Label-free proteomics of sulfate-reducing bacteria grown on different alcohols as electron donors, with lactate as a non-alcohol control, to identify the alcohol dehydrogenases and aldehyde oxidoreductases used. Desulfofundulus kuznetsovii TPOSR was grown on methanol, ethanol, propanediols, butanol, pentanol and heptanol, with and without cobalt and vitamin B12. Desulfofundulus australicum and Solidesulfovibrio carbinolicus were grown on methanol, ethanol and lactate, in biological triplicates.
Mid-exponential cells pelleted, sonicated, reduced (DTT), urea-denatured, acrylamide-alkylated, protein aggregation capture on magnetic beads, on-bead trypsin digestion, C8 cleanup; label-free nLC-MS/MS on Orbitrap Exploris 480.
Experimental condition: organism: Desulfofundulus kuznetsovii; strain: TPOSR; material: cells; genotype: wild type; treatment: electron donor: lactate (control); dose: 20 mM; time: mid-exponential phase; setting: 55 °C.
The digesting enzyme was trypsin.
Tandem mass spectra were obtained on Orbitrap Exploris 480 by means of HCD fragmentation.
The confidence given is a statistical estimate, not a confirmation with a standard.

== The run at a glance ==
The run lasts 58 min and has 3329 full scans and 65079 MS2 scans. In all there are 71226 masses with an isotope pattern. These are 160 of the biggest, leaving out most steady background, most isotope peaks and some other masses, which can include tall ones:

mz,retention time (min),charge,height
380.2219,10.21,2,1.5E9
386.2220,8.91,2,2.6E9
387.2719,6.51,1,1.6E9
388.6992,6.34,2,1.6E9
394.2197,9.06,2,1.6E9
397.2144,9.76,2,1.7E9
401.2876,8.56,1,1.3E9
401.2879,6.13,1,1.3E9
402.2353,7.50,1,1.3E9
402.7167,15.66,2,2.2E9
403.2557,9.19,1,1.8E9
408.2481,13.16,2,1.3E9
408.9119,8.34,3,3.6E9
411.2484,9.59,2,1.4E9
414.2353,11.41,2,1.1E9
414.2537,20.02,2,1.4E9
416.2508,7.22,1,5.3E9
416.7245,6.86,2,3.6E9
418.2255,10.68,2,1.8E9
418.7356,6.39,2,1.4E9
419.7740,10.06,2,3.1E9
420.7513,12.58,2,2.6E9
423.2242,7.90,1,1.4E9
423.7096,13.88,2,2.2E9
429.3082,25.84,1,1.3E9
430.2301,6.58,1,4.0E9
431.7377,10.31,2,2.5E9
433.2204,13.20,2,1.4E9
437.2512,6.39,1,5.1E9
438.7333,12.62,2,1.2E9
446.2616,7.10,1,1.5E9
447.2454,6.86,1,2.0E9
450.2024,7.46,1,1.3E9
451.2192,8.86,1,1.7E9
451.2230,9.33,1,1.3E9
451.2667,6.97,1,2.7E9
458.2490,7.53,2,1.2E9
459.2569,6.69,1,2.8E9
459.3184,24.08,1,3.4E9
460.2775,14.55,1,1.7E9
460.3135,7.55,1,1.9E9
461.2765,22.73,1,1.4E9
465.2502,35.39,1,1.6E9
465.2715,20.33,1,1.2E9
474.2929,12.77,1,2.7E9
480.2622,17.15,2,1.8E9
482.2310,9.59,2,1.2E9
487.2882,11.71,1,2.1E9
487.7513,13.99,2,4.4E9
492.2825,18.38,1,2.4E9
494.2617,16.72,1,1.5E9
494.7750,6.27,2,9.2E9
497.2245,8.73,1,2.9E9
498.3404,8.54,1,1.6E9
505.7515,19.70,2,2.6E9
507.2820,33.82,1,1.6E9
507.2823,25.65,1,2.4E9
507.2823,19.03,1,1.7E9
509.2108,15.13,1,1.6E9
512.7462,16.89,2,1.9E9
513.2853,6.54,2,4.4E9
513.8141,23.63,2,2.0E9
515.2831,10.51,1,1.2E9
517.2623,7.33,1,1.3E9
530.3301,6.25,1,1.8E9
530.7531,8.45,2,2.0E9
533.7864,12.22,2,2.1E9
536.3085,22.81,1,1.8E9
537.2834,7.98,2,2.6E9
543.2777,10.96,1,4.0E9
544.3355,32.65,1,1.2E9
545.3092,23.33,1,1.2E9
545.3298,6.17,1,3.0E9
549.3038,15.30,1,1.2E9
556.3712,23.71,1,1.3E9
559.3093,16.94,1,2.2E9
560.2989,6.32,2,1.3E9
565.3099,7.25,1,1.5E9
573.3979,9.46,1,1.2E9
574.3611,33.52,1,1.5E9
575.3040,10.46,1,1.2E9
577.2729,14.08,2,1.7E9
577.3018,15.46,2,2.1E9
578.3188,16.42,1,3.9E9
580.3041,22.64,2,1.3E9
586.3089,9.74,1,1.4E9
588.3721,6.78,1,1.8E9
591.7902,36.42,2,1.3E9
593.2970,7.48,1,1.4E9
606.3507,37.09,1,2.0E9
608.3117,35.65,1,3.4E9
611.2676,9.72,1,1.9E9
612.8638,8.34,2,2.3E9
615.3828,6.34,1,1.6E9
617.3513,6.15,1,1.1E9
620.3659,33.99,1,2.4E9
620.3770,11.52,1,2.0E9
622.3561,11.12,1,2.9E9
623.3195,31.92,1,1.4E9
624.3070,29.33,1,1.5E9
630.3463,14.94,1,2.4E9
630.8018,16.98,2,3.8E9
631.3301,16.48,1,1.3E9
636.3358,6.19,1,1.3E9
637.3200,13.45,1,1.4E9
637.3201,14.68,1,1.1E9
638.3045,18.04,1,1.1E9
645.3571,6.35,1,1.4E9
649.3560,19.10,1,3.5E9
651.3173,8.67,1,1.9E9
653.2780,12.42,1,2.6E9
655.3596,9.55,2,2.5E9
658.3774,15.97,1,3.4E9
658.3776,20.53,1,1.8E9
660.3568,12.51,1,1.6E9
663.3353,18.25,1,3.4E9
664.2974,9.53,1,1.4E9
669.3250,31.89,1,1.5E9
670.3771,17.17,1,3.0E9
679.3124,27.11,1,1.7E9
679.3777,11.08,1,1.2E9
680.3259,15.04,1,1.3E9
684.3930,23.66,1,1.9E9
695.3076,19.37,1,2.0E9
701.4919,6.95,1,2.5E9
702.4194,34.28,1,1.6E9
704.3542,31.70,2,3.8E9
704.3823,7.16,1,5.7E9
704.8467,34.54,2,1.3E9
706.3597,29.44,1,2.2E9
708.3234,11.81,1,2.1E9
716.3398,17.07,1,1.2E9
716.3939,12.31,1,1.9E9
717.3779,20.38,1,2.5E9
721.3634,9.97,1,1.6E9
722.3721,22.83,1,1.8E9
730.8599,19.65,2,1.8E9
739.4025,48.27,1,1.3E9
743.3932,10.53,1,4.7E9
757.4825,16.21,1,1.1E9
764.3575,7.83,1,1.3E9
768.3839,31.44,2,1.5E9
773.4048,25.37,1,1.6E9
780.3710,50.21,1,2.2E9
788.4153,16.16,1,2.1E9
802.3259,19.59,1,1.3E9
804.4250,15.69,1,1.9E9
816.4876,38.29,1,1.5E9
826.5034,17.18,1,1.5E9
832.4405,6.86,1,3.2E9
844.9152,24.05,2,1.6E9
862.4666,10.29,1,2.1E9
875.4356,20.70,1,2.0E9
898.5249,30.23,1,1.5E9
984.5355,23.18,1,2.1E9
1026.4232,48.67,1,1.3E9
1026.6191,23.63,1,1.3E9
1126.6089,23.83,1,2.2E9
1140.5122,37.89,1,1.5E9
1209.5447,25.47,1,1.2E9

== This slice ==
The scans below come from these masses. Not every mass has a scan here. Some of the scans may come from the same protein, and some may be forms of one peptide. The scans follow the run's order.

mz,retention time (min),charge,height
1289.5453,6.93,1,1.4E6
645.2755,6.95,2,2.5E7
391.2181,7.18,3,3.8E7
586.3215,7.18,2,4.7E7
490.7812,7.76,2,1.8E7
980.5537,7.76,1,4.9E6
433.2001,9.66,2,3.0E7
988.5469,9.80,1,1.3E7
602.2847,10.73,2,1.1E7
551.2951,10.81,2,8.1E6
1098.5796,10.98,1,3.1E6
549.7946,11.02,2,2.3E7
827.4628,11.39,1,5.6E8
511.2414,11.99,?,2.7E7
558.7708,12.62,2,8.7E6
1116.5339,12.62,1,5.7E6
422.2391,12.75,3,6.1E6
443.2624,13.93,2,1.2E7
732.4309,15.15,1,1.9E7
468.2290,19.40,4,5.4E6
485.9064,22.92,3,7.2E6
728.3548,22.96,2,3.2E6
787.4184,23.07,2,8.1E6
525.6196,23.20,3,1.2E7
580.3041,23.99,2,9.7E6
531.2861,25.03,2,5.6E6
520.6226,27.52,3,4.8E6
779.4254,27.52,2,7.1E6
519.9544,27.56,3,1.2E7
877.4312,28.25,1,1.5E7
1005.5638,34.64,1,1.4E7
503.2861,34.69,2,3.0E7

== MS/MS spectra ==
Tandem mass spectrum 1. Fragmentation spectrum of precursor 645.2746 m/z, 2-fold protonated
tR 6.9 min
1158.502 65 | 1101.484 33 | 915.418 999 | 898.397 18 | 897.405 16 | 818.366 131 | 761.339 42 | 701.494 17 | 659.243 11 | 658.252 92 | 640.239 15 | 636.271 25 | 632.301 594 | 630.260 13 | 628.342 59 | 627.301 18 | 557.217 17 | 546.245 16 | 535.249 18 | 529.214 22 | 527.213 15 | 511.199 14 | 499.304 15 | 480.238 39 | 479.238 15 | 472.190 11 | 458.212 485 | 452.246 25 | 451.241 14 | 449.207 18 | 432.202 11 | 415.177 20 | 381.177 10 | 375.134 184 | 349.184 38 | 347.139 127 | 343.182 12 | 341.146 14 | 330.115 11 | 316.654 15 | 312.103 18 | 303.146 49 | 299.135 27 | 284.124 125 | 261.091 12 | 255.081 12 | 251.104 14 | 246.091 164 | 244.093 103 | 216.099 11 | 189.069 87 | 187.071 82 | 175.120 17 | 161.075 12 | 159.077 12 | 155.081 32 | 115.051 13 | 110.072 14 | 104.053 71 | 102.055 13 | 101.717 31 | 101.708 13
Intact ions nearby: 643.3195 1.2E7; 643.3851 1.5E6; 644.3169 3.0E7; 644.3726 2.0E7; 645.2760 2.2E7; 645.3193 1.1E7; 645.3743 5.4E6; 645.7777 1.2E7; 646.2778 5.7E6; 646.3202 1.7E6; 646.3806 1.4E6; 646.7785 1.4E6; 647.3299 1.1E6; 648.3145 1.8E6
Peptide: MGGEPGEPGESSR (99%)
What each peak is:
m/z 915.418: y9
m/z 632.301: y6
m/z 458.212: y9^2
m/z 375.134: b4
m/z 246.091: b3
m/z 818.366: y8
m/z 347.139: a4
m/z 284.124: internal GEP
m/z 244.093: internal GGE
m/z 658.252: b7
m/z 189.069: b2
m/z 187.071: internal GE
m/z 104.053: imm(M)
m/z 1158.502: y12
m/z 761.339: y7
m/z 349.184: y3
m/z 1101.484: y11
m/z 155.081: internal PG
m/z 636.271: precursor-H2O^2
m/z 529.214: b6
m/z 449.207: y9-H2O^2
m/z 535.249: y5
m/z 898.397: y9-NH3
m/z 175.120: y1
m/z 897.405: y9-H2O
m/z 316.654: y6^2
m/z 640.239: b7-H2O
m/z 341.146: internal GGEP
m/z 511.199: b6-H2O
m/z 102.055: imm(E)
m/z 630.260: a7
m/z 115.051: internal GG
m/z 161.075: a2
m/z 159.077: internal GE-CO
m/z 472.190: b5
m/z 381.177: y7^2

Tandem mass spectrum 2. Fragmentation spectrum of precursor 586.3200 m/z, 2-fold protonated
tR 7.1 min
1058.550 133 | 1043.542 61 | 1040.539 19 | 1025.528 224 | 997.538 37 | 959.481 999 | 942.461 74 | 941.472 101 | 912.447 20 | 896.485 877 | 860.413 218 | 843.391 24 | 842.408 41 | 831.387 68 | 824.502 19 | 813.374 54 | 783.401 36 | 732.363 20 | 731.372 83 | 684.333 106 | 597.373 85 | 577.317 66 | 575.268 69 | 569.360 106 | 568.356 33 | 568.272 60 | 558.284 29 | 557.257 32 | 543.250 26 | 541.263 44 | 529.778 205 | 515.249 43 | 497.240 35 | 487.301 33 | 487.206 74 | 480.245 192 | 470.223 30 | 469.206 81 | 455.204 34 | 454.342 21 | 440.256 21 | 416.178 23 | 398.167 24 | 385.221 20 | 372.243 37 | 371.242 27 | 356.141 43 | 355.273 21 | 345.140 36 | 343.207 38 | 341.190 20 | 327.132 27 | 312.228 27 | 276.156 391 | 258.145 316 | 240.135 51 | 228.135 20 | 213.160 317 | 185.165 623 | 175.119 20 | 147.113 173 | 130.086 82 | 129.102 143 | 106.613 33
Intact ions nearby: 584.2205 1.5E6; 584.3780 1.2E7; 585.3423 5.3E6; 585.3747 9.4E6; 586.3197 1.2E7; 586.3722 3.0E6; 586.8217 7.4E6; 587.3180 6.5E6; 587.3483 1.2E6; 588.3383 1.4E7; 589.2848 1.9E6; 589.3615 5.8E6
Peptide: LVVERPSDEK (99%)
What each peak is:
m/z 959.481: y8
m/z 896.485: b8
m/z 185.165: a2
m/z 276.156: y2
m/z 213.160: b2
m/z 258.145: y2-H2O
m/z 1025.528: b9
m/z 860.413: y7
m/z 529.778: y9^2
m/z 480.245: y8^2
m/z 147.113: y1
m/z 129.102: y1-H2O
m/z 1058.550: y9
m/z 941.472: y8-H2O
m/z 597.373: b5
m/z 731.372: y6
m/z 130.086: y1-NH3
m/z 942.461: y8-NH3
m/z 575.268: y5
m/z 577.317: precursor-H2O^2
m/z 842.408: y7-H2O
m/z 997.538: a9
m/z 557.257: y5-H2O
m/z 312.228: b3
m/z 843.391: y7-NH3
m/z 385.221: internal VER
m/z 1040.539: y9-H2O

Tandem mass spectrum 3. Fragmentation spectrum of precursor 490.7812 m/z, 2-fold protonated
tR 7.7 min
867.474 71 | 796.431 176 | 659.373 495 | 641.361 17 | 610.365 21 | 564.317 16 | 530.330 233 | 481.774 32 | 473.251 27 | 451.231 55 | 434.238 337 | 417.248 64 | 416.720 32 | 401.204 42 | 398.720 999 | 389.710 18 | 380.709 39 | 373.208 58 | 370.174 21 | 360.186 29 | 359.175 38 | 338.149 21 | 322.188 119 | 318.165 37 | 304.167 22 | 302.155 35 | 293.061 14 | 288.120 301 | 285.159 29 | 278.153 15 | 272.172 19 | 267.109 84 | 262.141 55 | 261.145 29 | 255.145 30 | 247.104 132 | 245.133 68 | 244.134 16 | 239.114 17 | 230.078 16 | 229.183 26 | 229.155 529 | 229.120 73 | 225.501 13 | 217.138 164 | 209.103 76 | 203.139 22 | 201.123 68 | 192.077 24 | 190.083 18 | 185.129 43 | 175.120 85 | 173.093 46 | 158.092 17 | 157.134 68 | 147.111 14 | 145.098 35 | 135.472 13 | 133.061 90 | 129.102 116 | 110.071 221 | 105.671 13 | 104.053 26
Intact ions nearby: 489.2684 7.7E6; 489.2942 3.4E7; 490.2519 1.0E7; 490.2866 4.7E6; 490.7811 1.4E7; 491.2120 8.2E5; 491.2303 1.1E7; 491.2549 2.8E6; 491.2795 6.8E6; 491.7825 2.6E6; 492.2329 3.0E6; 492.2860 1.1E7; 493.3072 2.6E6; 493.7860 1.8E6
Peptide: IAHEIIER (99%)
What each peak is:
m/z 398.720: y6^2
m/z 659.373: y5
m/z 434.238: y7^2
m/z 530.330: y4
m/z 110.071: imm(H)
m/z 796.431: y6
m/z 322.188: b3
m/z 175.120: y1
m/z 267.109: internal HE
m/z 209.103: internal AH
m/z 867.474: y7
m/z 157.134: a2
m/z 417.248: y3
m/z 451.231: b4
m/z 185.129: b2
m/z 481.774: precursor-H2O^2
m/z 338.149: internal AHE
m/z 389.710: y6-H2O^2
m/z 239.114: internal HE-CO
m/z 158.092: y1-NH3
m/z 641.361: y5-H2O
m/z 564.317: b5

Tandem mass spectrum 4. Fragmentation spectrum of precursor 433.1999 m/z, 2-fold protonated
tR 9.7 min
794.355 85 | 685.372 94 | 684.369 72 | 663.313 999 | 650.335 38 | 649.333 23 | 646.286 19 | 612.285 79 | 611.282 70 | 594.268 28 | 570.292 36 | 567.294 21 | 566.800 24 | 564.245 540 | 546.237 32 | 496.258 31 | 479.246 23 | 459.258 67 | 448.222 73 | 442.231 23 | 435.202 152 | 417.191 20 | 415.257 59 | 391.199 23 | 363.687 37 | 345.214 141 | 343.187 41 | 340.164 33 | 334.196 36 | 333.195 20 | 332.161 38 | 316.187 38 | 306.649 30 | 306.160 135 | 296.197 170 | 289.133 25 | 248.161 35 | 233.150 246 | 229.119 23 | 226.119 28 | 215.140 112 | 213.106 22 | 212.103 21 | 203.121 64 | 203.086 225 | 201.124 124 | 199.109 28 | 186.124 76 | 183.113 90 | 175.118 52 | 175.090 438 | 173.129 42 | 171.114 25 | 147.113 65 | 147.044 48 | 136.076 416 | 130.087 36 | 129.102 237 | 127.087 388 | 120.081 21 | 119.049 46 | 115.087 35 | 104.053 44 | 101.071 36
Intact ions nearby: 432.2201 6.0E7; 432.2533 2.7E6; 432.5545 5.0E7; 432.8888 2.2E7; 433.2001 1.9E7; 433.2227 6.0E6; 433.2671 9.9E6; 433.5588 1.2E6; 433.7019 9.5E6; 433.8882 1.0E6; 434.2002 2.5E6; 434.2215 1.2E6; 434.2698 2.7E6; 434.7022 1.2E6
Peptide: AMVEEMR (99%)
What each peak is:
m/z 663.313: y5
m/z 564.245: y4
m/z 175.090: a2
m/z 203.086: b2
m/z 435.202: y3
m/z 306.160: y2
m/z 201.124: internal VE-CO
m/z 794.355: y6
m/z 175.118: y1
m/z 104.053: imm(M)
m/z 332.161: y5^2
m/z 546.237: y4-H2O
m/z 289.133: y2-NH3
m/z 229.119: internal VE
m/z 417.191: y3-H2O
m/z 646.286: y5-NH3

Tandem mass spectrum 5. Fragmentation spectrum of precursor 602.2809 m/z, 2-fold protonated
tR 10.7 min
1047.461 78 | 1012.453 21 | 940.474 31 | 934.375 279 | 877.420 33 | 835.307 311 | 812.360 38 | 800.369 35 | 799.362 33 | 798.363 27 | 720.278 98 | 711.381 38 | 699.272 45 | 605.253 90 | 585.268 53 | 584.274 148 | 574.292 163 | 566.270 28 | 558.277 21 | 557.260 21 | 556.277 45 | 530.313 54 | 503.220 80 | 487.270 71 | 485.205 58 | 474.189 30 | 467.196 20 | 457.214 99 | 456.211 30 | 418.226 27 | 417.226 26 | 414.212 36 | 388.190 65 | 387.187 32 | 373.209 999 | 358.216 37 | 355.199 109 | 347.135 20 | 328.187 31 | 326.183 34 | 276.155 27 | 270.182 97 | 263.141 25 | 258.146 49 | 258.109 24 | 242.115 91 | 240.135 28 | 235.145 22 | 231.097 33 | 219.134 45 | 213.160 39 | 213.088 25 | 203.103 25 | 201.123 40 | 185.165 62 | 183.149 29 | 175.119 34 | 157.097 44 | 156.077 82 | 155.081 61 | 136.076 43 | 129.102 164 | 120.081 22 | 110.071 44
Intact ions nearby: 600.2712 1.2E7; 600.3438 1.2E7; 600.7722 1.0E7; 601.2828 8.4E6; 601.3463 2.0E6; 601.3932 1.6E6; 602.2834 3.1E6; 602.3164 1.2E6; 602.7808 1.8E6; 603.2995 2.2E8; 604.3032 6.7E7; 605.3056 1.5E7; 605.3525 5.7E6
Peptide: GVIVDDGEEDR (99%)
What each peak is:
m/z 835.307: y7
m/z 934.375: y8
m/z 129.102: a2
m/z 720.278: y6
m/z 270.182: b3
m/z 605.253: y5
m/z 1047.461: y9
m/z 157.097: b2
m/z 175.119: y1
m/z 328.187: internal IVD

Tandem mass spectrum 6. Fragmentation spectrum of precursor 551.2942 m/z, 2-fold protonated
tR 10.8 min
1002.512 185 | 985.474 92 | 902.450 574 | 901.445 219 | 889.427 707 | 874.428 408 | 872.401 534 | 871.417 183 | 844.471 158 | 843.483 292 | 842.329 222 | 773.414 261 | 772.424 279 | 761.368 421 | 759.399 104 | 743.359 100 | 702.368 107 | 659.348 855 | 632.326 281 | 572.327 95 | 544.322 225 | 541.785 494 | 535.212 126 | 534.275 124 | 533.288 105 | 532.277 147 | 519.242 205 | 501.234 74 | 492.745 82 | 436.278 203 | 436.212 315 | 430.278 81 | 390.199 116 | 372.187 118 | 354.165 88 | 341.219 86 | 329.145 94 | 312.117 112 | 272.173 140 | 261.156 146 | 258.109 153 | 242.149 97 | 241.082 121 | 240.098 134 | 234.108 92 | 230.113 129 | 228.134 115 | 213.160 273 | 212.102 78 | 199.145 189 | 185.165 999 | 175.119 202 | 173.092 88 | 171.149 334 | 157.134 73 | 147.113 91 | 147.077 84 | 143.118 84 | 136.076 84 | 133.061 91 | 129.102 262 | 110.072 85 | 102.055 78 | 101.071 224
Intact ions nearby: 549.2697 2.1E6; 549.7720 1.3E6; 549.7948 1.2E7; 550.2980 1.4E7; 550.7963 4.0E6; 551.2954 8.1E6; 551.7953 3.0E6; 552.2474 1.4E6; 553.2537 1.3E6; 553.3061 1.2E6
Peptide: VIQELEENK (99%)
What each peak is:
m/z 185.165: a2
m/z 889.427: y7
m/z 872.401: y7-NH3
m/z 761.368: y6
m/z 436.212: y7-H2O^2
m/z 632.326: y5
m/z 213.160: b2
m/z 129.102: y1-H2O
m/z 101.071: imm(Q)
m/z 519.242: y4
m/z 1002.512: y8
m/z 871.417: y7-H2O
m/z 261.156: y2
m/z 372.187: y3-H2O
m/z 390.199: y3
m/z 743.359: y6-H2O
m/z 147.113: y1
m/z 341.219: b3
m/z 102.055: imm(E)
m/z 501.234: y4-H2O

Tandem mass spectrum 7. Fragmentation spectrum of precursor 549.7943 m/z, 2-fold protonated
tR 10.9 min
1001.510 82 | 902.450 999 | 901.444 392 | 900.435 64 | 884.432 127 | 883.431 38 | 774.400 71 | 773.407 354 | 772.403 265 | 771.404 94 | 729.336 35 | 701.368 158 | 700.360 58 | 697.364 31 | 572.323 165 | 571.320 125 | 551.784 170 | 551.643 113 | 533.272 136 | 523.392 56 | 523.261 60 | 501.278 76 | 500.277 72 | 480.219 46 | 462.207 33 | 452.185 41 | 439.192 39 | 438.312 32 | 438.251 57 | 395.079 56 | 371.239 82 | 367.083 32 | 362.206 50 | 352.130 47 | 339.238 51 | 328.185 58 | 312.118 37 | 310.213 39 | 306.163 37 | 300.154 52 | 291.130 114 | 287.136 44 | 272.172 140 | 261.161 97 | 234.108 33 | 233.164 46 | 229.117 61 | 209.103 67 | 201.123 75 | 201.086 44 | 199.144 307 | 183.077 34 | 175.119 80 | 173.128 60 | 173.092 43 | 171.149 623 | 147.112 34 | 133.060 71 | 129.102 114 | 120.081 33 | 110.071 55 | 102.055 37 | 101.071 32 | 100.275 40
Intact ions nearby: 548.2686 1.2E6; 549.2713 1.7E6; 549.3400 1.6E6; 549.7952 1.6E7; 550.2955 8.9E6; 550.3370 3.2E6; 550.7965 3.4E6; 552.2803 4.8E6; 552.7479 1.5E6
Peptide: VVEAEAEVPR (99%)
What each peak is:
m/z 171.149: a2
m/z 199.144: b2
m/z 272.172: y2
m/z 571.320: y5
m/z 771.404: y7
m/z 371.239: y3
m/z 175.119: y1
m/z 500.277: y4
m/z 900.435: y8
m/z 328.185: b3
m/z 700.360: y6
m/z 300.154: internal VEA
m/z 102.055: imm(E)

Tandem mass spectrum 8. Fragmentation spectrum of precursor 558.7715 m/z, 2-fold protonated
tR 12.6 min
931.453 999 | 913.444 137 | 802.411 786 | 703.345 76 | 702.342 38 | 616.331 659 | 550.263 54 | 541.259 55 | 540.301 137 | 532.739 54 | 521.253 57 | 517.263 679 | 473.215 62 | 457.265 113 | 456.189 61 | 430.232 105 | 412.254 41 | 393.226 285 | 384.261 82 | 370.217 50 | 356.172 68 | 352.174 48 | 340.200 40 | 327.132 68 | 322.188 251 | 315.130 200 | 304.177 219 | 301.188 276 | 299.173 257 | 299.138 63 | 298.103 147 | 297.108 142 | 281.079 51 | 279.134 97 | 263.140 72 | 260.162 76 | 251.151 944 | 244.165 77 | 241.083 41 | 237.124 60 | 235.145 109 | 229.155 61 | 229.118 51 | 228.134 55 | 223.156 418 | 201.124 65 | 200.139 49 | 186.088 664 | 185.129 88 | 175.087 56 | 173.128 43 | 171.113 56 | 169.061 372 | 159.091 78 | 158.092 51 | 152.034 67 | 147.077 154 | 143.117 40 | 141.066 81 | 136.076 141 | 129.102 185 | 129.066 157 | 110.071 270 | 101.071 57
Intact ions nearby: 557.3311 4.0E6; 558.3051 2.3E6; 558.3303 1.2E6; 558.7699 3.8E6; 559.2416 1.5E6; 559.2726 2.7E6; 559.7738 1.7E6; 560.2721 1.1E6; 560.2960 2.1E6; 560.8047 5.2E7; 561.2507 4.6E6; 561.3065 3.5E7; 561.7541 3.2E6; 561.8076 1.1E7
Peptide: GQEWVSEGPK (99%)
What each peak is:
m/z 931.453: y8
m/z 802.411: y7
m/z 517.263: y5
m/z 186.088: b2
m/z 616.331: y6
m/z 169.061: b2-NH3
m/z 301.188: y3
m/z 315.130: b3
m/z 129.102: y1-H2O
m/z 298.103: b3-NH3
m/z 913.444: y8-H2O
m/z 430.232: y4
m/z 159.091: imm(W)
m/z 244.165: y2
m/z 101.071: imm(Q)
m/z 521.253: y9-H2O^2
m/z 550.263: precursor-NH3^2
m/z 158.092: a2

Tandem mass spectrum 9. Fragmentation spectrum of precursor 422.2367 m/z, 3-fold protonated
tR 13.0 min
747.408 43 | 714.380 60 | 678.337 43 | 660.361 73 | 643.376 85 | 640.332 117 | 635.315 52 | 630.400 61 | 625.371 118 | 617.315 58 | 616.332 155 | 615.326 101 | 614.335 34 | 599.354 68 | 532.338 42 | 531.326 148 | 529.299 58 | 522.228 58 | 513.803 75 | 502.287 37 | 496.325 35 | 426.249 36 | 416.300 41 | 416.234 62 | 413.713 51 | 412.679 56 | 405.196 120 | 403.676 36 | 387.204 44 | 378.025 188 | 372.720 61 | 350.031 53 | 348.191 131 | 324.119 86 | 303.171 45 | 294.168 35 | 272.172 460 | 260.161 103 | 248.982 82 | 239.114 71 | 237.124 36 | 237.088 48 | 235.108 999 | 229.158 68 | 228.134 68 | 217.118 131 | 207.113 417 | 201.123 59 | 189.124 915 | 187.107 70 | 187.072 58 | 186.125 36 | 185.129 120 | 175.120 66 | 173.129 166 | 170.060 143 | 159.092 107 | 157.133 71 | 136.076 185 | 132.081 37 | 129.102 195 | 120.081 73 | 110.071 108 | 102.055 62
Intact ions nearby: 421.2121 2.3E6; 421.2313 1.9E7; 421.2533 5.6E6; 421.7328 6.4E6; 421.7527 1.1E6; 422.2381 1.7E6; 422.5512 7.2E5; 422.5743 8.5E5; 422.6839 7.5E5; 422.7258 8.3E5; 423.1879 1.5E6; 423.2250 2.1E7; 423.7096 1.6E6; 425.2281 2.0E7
Peptide: HTPGELVDKLR (60%)
What each peak is:
m/z 531.326: y4
m/z 110.071: imm(H)
m/z 513.803: y9^2
m/z 239.114: b2
m/z 175.120: y1
m/z 102.055: imm(E)
m/z 416.234: precursor-H2O^3
m/z 630.400: y5
m/z 522.228: b5
m/z 635.315: b6
m/z 416.300: y3

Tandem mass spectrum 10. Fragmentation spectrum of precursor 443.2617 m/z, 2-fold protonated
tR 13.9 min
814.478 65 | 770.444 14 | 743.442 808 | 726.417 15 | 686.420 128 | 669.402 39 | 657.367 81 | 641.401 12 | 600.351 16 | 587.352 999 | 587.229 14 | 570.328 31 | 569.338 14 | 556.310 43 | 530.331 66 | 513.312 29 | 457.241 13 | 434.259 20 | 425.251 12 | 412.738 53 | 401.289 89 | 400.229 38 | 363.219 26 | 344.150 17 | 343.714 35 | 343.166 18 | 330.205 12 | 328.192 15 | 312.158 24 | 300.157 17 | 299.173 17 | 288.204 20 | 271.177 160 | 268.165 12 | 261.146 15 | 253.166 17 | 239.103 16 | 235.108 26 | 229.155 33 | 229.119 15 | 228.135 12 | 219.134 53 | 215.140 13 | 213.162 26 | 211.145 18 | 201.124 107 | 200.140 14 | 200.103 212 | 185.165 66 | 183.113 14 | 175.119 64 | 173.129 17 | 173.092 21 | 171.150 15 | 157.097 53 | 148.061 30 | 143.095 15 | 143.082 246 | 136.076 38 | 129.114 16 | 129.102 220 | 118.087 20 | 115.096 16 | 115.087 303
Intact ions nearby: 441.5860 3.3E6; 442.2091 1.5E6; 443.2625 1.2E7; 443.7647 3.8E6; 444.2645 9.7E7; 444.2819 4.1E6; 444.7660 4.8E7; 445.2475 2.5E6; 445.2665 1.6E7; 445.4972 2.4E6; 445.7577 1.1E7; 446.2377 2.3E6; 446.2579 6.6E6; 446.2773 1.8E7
Peptide: AAGVGEIIR (99%)
What each peak is:
m/z 587.352: y5
m/z 743.442: y7
m/z 115.087: a2
m/z 143.082: b2
m/z 129.102: internal GV-CO
m/z 200.103: b3
m/z 271.177: y2-NH3
m/z 686.420: y6
m/z 401.289: y3
m/z 530.331: y4
m/z 814.478: y8
m/z 175.119: y1
m/z 157.097: internal GV
m/z 343.714: y6^2
m/z 570.328: y5-NH3
m/z 363.219: y7-H2O^2
m/z 288.204: y2
m/z 434.259: precursor-H2O^2
m/z 299.173: b4
m/z 300.157: internal GEI
m/z 129.114: imm(R)
m/z 726.417: y7-NH3
m/z 569.338: y5-H2O
m/z 228.135: internal AGV

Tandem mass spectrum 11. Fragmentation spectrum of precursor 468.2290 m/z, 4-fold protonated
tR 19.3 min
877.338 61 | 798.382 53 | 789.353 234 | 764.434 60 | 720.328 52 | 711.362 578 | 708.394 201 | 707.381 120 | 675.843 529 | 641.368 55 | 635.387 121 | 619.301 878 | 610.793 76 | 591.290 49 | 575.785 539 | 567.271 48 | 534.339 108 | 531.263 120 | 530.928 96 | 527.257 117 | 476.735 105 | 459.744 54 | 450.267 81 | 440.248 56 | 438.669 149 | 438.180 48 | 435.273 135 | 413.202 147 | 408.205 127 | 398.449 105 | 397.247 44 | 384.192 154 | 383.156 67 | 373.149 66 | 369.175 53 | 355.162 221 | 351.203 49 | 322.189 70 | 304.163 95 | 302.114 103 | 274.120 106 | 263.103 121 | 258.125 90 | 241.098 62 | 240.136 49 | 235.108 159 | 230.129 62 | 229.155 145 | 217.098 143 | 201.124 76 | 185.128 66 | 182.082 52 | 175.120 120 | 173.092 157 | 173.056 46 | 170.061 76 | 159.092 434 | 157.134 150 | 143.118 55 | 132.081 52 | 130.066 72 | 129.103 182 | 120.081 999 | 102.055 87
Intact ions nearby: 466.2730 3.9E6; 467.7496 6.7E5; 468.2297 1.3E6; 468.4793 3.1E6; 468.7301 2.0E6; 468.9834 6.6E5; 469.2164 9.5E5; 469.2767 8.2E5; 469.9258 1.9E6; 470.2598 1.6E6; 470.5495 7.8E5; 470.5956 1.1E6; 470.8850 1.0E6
Peptide: FDWAISPTHPEREER (99%)
What each peak is:
m/z 120.081: imm(F)
m/z 619.301: y10^2
m/z 711.362: y12^2
m/z 575.785: y9^2
m/z 675.843: y11^2
m/z 159.092: imm(W)
m/z 235.108: a2
m/z 384.192: y9^3
m/z 157.134: internal AI-CO
m/z 413.202: y10^3
m/z 408.205: y6^2
m/z 263.103: b2
m/z 175.120: y1
m/z 527.257: y8^2
m/z 274.120: internal DW-CO
m/z 476.735: y7^2
m/z 302.114: internal DW
m/z 304.163: y2
m/z 258.125: internal WA
m/z 102.055: imm(E)
m/z 610.793: y10-NH3^2
m/z 201.124: internal IS
m/z 185.128: internal AI
m/z 373.149: internal DWA
m/z 230.129: internal WA-CO
m/z 798.382: y6-NH3
m/z 567.271: y9-NH3^2

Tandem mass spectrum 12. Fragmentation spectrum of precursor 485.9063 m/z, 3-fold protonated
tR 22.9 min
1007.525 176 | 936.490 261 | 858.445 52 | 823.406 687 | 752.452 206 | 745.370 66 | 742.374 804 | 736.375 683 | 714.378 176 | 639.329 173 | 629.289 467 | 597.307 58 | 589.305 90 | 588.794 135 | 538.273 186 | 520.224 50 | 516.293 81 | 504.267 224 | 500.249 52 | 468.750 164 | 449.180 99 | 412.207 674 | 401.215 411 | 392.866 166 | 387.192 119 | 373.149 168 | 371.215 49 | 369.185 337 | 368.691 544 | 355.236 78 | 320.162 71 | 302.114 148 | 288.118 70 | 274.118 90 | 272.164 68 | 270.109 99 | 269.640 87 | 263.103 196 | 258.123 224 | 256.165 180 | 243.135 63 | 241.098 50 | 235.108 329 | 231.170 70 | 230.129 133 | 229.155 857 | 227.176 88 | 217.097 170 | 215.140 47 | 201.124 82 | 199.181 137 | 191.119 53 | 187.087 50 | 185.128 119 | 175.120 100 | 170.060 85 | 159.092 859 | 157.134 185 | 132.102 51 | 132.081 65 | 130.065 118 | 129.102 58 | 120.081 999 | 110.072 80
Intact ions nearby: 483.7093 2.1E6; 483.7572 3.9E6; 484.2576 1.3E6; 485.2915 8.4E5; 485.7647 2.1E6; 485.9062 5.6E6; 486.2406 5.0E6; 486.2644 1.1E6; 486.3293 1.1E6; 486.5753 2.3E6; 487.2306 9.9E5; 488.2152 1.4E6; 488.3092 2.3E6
Compared with scan 11, the neutral mass is about 414.19 Da lighter. Shared peaks include that scan's b2 and y1. Moved by the same mass, divided by the ion's charge: scan 11's y7^2 to 269.640 (y4^2 here), y8^2 to 320.162 (y5^2 here), y9^2 to 368.691 (y6^2 here), y10^2 to 412.207 (y7^2 here), y11^2 to 468.750 (y8^2 here).
Peptide: FDWAISPTHPER (99%)
What each peak is:
m/z 120.081: imm(F)
m/z 159.092: imm(W)
m/z 823.406: y7
m/z 736.375: y6
m/z 412.207: y7^2
m/z 368.691: y6^2
m/z 401.215: y3
m/z 235.108: a2
m/z 936.490: y8
m/z 258.123: internal WA
m/z 504.267: y9^2
m/z 263.103: b2
m/z 538.273: y4
m/z 157.134: internal AI-CO
m/z 1007.525: y9
m/z 373.149: internal DWA
m/z 468.750: y8^2
m/z 302.114: internal DW
m/z 588.794: y10-NH3^2
m/z 230.129: internal WA-CO
m/z 185.128: internal AI
m/z 175.120: y1
m/z 449.180: b3
m/z 274.118: internal DW-CO
m/z 269.640: y4^2
m/z 201.124: internal IS
m/z 110.072: imm(H)
m/z 320.162: y5^2
m/z 597.307: y10^2
m/z 520.224: b4

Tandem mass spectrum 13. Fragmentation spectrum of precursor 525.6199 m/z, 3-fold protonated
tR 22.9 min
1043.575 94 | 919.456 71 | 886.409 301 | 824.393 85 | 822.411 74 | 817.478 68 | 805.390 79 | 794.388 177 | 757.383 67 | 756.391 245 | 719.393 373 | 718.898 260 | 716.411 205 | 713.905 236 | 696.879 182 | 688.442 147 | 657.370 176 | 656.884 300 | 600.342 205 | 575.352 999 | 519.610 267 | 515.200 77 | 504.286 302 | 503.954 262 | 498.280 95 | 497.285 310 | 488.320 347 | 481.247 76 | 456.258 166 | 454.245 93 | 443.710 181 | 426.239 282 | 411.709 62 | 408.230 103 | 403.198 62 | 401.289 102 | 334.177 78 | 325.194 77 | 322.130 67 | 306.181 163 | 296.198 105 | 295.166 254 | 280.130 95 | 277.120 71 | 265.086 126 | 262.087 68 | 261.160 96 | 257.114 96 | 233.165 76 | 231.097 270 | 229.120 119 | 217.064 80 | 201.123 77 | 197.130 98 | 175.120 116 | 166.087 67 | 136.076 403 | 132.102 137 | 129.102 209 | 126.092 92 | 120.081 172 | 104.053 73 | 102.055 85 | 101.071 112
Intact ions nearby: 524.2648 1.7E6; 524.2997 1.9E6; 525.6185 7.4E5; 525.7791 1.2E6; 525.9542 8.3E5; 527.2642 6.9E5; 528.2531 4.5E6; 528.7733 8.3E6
Peptide: M[Oxidation]NLRPEEISSIIR picked at isotope +1 (99%)
What each peak is:
m/z 575.352: y5
m/z 488.320: y4
m/z 504.286: precursor-CH4SO^3 isotope
m/z 886.409: b7
m/z 656.884: y11^2
m/z 519.610: precursor-NH3^3
m/z 503.954: precursor-CH4SO^3
m/z 713.905: y12^2
m/z 600.342: y10^2
m/z 443.710: b7^2
m/z 688.442: y6
m/z 175.120: y1
m/z 401.289: y3
m/z 1043.575: y9
m/z 102.055: imm(E)
m/z 822.411: b7-CH4SO
m/z 104.053: imm(M)
m/z 262.087: b2
m/z 817.478: y7

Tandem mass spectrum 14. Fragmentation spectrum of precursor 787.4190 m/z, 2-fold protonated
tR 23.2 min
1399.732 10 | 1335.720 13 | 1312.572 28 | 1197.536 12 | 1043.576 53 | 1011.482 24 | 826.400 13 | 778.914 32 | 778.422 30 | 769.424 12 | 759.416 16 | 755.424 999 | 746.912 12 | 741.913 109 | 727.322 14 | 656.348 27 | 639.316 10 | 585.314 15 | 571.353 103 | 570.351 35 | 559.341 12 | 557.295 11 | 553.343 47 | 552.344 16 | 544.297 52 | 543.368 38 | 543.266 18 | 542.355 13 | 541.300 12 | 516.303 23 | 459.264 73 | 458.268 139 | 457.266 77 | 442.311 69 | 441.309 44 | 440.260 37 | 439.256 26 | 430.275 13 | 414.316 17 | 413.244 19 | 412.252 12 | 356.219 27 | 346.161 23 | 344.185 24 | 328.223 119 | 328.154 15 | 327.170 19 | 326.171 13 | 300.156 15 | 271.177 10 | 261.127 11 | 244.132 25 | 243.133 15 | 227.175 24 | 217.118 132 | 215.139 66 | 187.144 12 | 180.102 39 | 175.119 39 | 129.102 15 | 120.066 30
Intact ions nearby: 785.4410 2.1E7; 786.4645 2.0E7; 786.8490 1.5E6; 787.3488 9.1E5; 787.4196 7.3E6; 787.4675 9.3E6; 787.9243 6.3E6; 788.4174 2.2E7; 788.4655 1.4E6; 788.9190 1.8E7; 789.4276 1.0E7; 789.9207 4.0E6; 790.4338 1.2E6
Peptide: M[Oxidation]NLRPEEISSIIR (60%)
What each peak is:
m/z 755.424: precursor-CH4SO^2
m/z 1043.576: y9
m/z 175.119: y1
m/z 778.914: precursor-NH3^2
m/z 778.422: precursor-H2O^2
m/z 1335.720: b12-CH4SO
m/z 271.177: y2-NH3
m/z 1399.732: b12

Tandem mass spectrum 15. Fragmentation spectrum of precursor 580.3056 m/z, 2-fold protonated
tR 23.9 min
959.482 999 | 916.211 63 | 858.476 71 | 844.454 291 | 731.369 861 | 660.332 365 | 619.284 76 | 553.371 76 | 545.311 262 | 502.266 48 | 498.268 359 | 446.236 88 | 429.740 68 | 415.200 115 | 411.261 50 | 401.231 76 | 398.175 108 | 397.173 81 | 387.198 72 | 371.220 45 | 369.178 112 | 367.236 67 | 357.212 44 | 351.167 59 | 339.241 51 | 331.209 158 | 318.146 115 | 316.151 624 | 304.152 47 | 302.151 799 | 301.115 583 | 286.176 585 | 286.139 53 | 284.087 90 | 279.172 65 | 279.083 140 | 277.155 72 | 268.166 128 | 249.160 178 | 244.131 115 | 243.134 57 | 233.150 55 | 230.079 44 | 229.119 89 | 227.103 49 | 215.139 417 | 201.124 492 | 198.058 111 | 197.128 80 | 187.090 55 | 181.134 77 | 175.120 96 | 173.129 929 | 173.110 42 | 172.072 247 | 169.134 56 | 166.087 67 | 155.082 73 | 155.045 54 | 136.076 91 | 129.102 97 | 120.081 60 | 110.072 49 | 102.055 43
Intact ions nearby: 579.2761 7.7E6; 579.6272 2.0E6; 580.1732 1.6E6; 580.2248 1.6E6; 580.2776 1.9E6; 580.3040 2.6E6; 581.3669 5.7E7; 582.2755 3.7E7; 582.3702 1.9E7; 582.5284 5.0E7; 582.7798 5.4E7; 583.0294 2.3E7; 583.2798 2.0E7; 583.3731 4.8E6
Peptide: SIDIADVDVGR (99%)
What each peak is:
m/z 959.482: y9
m/z 173.129: a2
m/z 731.369: y7
m/z 316.151: b3
m/z 201.124: b2
m/z 660.332: y6
m/z 844.454: y8
m/z 331.209: y3
m/z 175.120: y1
m/z 229.119: internal ID
m/z 446.236: y4
m/z 286.139: internal ADV

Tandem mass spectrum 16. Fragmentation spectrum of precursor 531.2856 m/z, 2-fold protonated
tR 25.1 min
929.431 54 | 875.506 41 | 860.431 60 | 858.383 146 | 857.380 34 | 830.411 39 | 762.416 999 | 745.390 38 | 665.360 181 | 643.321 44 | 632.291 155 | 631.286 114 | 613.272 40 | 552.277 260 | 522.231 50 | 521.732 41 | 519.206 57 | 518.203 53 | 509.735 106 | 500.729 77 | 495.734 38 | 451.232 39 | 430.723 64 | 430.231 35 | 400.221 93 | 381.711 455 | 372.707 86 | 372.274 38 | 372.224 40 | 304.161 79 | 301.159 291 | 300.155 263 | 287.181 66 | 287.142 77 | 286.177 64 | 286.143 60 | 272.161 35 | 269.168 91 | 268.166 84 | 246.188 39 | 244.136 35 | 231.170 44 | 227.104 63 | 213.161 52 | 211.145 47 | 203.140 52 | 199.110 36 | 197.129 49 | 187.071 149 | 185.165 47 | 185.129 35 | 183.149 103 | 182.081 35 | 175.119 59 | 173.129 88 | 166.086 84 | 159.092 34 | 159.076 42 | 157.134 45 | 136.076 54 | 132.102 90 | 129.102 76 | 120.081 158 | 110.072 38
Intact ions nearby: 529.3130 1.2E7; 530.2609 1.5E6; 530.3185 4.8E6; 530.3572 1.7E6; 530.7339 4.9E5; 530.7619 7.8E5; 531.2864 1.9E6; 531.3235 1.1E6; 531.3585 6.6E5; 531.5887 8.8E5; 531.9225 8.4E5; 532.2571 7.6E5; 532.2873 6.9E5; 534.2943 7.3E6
Peptide: ADIPLTFER (99%)
What each peak is:
m/z 762.416: y6
m/z 381.711: y6^2
m/z 300.155: b3
m/z 552.277: y4
m/z 665.360: y5
m/z 120.081: imm(F)
m/z 187.071: b2
m/z 183.149: internal IP-CO
m/z 372.707: y6-H2O^2
m/z 304.161: y2
m/z 175.119: y1
m/z 211.145: internal IP
m/z 159.076: a2
m/z 875.506: y7
m/z 451.232: y3
m/z 745.390: y6-NH3
m/z 272.161: a3

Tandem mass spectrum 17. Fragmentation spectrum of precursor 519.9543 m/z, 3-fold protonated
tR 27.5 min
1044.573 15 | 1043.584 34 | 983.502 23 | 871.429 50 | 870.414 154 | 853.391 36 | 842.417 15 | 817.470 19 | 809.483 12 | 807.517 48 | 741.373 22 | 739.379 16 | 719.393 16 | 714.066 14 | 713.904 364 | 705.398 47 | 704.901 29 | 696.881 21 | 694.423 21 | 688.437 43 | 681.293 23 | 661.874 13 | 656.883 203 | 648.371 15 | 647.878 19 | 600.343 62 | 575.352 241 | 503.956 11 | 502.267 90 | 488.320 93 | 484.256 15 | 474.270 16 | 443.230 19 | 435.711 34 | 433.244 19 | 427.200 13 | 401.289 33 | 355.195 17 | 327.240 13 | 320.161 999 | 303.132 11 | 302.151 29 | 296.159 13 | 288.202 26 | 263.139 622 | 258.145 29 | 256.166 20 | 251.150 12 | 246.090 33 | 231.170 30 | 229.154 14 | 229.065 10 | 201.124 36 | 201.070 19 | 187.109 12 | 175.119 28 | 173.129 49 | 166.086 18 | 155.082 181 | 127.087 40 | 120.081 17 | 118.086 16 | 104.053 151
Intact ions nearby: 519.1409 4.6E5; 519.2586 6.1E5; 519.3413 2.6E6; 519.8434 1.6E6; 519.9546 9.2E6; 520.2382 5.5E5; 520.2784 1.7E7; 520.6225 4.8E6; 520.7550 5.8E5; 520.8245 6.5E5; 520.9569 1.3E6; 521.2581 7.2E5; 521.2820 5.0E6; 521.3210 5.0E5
Peptide: MNLRPEEISSIIR (99%)
What each peak is:
m/z 713.904: y12^2
m/z 575.352: y5
m/z 656.883: y11^2
m/z 870.414: b7
m/z 104.053: imm(M)
m/z 488.320: y4
m/z 600.343: y10^2
m/z 173.129: internal IS-CO
m/z 705.398: y12-NH3^2
m/z 688.437: y6
m/z 201.124: internal IS
m/z 853.391: b7-NH3
m/z 1043.584: y9
m/z 435.711: b7^2
m/z 246.090: b2
m/z 401.289: y3
m/z 704.901: y12-H2O^2
m/z 258.145: b4^2
m/z 175.119: y1
m/z 288.202: y2
m/z 983.502: b8
m/z 741.373: b6
m/z 647.878: y11-H2O^2
m/z 842.417: a7
m/z 648.371: y11-NH3^2
m/z 427.200: b7-NH3^2
m/z 229.065: b2-NH3

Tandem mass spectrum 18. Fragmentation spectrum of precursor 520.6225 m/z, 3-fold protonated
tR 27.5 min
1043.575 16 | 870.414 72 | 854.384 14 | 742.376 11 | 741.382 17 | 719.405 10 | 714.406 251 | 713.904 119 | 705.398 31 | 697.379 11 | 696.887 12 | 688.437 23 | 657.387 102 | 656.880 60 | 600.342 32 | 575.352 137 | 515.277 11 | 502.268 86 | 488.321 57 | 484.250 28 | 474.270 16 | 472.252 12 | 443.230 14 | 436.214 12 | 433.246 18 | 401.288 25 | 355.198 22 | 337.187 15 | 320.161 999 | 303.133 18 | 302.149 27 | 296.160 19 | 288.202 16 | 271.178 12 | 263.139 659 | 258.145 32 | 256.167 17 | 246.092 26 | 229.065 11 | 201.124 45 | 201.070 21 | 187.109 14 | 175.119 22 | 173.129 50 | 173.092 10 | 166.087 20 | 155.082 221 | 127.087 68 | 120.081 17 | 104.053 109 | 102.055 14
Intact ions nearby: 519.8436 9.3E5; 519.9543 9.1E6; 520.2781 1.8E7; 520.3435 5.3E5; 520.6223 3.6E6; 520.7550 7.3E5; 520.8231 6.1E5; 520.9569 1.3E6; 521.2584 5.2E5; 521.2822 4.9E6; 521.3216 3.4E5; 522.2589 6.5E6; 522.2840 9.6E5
Peptide: MNLRPEEISSIIR picked at isotope +2 (99%)
What each peak is:
m/z 714.406: y12^2 isotope
m/z 575.352: y5
m/z 713.904: y12^2
m/z 104.053: imm(M)
m/z 657.387: y11^2 isotope
m/z 870.414: b7
m/z 656.880: y11^2
m/z 488.321: y4
m/z 600.342: y10^2
m/z 258.145: b4^2
m/z 705.398: y12-NH3^2
m/z 246.092: b2
m/z 401.288: y3
m/z 688.437: y6
m/z 175.119: y1
m/z 1043.575: y9
m/z 288.202: y2
m/z 102.055: imm(E)
m/z 271.178: y2-NH3
m/z 515.277: b4
m/z 229.065: b2-NH3

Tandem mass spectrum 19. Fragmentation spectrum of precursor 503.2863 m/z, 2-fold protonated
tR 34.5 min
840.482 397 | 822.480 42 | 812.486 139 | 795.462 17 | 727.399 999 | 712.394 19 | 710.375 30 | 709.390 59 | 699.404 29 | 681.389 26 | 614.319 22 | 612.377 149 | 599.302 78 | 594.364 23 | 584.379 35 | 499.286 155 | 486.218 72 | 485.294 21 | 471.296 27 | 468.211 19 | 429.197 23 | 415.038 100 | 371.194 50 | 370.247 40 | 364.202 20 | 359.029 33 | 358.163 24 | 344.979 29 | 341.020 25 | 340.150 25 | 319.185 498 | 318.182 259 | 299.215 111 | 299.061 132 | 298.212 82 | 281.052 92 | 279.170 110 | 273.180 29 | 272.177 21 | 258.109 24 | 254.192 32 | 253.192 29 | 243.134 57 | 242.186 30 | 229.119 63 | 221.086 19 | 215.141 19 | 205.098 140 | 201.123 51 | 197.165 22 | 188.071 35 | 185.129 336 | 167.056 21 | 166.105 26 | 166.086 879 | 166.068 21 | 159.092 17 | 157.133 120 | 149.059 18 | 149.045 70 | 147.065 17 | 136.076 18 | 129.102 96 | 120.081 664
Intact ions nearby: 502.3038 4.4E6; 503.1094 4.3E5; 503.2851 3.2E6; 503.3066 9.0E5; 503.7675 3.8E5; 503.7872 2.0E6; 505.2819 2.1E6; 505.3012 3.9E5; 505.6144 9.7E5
Peptide: KLGAELDLF (99%)
What each peak is:
m/z 727.399: b7
m/z 166.086: y1
m/z 120.081: imm(F)
m/z 840.482: b8
m/z 499.286: b5
m/z 612.377: b6
m/z 812.486: a8
m/z 279.170: y2
m/z 229.119: internal LD
m/z 709.390: b7-H2O
m/z 243.134: internal EL
m/z 201.123: internal LD-CO
m/z 371.194: internal LGAE
m/z 822.480: b8-H2O
m/z 370.247: b4
m/z 584.379: a6
m/z 242.186: b2
m/z 710.375: b7-NH3
m/z 699.404: a7
m/z 471.296: a5
m/z 340.150: internal ELD-H2O
m/z 358.163: internal ELD
m/z 258.109: internal GAE
m/z 594.364: b6-H2O
m/z 429.197: internal AELD
m/z 364.202: b7^2
m/z 215.141: internal EL-CO

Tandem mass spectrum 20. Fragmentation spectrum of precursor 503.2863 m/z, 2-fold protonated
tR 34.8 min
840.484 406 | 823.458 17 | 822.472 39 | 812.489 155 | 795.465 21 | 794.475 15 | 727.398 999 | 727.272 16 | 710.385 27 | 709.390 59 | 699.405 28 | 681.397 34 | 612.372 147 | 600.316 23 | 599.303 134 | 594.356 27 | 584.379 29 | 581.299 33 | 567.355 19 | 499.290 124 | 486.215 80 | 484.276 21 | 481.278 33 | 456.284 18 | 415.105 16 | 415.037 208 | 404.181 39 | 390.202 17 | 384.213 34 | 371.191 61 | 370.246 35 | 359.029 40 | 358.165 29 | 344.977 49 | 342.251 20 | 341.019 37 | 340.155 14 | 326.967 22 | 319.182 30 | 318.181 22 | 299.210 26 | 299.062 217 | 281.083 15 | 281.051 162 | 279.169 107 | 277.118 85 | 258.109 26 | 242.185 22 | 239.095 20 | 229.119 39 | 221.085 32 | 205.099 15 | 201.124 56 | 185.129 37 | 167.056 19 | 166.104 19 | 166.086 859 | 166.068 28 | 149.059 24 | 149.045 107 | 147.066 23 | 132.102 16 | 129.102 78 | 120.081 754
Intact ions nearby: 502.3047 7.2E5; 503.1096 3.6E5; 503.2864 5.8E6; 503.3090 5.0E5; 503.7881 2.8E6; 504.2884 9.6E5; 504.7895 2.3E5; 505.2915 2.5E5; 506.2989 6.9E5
The same precursor as scan 19 and at about the same time. Recurring here: scan 19's b2, b4, b5, b6, b7, b8, y1 and y2.
Peptide: KLGAELDLF (99%)
What each peak is:
m/z 727.398: b7
m/z 166.086: y1
m/z 120.081: imm(F)
m/z 840.484: b8
m/z 812.489: a8
m/z 612.372: b6
m/z 499.290: b5
m/z 279.169: y2
m/z 371.191: internal LGAE
m/z 709.390: b7-H2O
m/z 201.124: internal LD-CO
m/z 229.119: internal LD
m/z 822.472: b8-H2O
m/z 370.246: b4
m/z 481.278: b5-H2O
m/z 584.379: a6
m/z 699.405: a7
m/z 594.356: b6-H2O
m/z 710.385: b7-NH3
m/z 258.109: internal GAE
m/z 299.210: b3
m/z 242.185: b2
m/z 342.251: a4
m/z 823.458: b8-NH3

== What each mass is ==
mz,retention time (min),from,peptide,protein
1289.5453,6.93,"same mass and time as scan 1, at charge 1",MGGEPGEPGESSR,floA
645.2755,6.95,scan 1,MGGEPGEPGESSR,floA
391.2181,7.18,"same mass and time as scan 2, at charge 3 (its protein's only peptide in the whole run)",LVVERPSDEK,rplF (rests on one peptide)
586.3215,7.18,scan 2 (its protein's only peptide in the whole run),LVVERPSDEK,rplF (rests on one peptide)
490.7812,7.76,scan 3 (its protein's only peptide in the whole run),IAHEIIER,pyrR (rests on one peptide)
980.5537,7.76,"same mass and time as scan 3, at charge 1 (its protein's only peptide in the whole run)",IAHEIIER,pyrR (rests on one peptide)
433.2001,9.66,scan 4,AMVEEMR,floA
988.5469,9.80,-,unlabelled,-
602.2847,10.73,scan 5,GVIVDDGEEDR,"DNA-binding transcriptional regulator, Lrp family (A0A1M6KAD2)"
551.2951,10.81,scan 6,VIQELEENK,"DNA-binding transcriptional regulator, Lrp family (A0A1M6KAD2)"
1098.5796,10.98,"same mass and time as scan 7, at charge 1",VVEAEAEVPR,floA
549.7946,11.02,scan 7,VVEAEAEVPR,floA
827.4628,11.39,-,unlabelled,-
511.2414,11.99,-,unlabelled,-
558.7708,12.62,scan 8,GQEWVSEGPK,Acetoin utilization deacetylase AcuC (A0A1M6BMN4)
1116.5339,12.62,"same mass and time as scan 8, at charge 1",GQEWVSEGPK,Acetoin utilization deacetylase AcuC (A0A1M6BMN4)
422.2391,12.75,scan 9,HTPGELVDKLR (uncertain),"ParB-like catalytic effector domain-containing protein (A0A1M6HN15), if the peptide is right"
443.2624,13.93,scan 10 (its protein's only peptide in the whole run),AAGVGEIIR,murD (rests on one peptide)
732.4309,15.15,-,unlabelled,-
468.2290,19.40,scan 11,FDWAISPTHPEREER,Acetoin utilization deacetylase AcuC (A0A1M6BMN4)
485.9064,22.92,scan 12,FDWAISPTHPER,Acetoin utilization deacetylase AcuC (A0A1M6BMN4)
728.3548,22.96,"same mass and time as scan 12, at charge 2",FDWAISPTHPER,Acetoin utilization deacetylase AcuC (A0A1M6BMN4)
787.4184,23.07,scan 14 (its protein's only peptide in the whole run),M[Oxidation]NLRPEEISSIIR (uncertain),"atpA, if the peptide is right (rests on one peptide)"
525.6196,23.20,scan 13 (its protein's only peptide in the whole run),M[Oxidation]NLRPEEISSIIR picked at isotope +1,atpA (rests on one peptide)
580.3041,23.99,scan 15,SIDIADVDVGR,floA
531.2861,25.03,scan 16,ADIPLTFER,floA
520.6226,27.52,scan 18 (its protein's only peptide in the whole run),MNLRPEEISSIIR picked at isotope +2,atpA (rests on one peptide)
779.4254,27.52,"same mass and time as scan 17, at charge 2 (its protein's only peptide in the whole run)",MNLRPEEISSIIR,atpA (rests on one peptide)
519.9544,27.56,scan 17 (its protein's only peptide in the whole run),MNLRPEEISSIIR,atpA (rests on one peptide)
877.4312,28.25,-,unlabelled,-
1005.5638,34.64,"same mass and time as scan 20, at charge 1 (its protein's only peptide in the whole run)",KLGAELDLF,thrS (rests on one peptide)
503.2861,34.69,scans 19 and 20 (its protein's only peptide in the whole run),KLGAELDLF,thrS (rests on one peptide)

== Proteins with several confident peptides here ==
- Scans 1, 4, 7, 15 and 16: 5 peptides of Flotillin-like protein FloA (floA, A0A1M4T0I8, Desulfofundulus australicus). These scans cover residues 102-110, 220-230, 268-274, 277-286 and 321-333 of its 338 residues.
- Scans 5 and 6: 2 peptides of DNA-binding transcriptional regulator, Lrp family (SAMN02745219_02826, A0A1M6KAD2, Desulfofundulus thermosubterraneus). These scans cover residues 35-43 and 145-155 of its 161 residues.
- Scans 8, 11 and 12: 3 peptides of Acetoin utilization deacetylase AcuC (SAMN02745219_00449, A0A1M6BMN4, Desulfofundulus thermosubterraneus). These scans cover residues 14-28 and 444-453 of its 456 residues.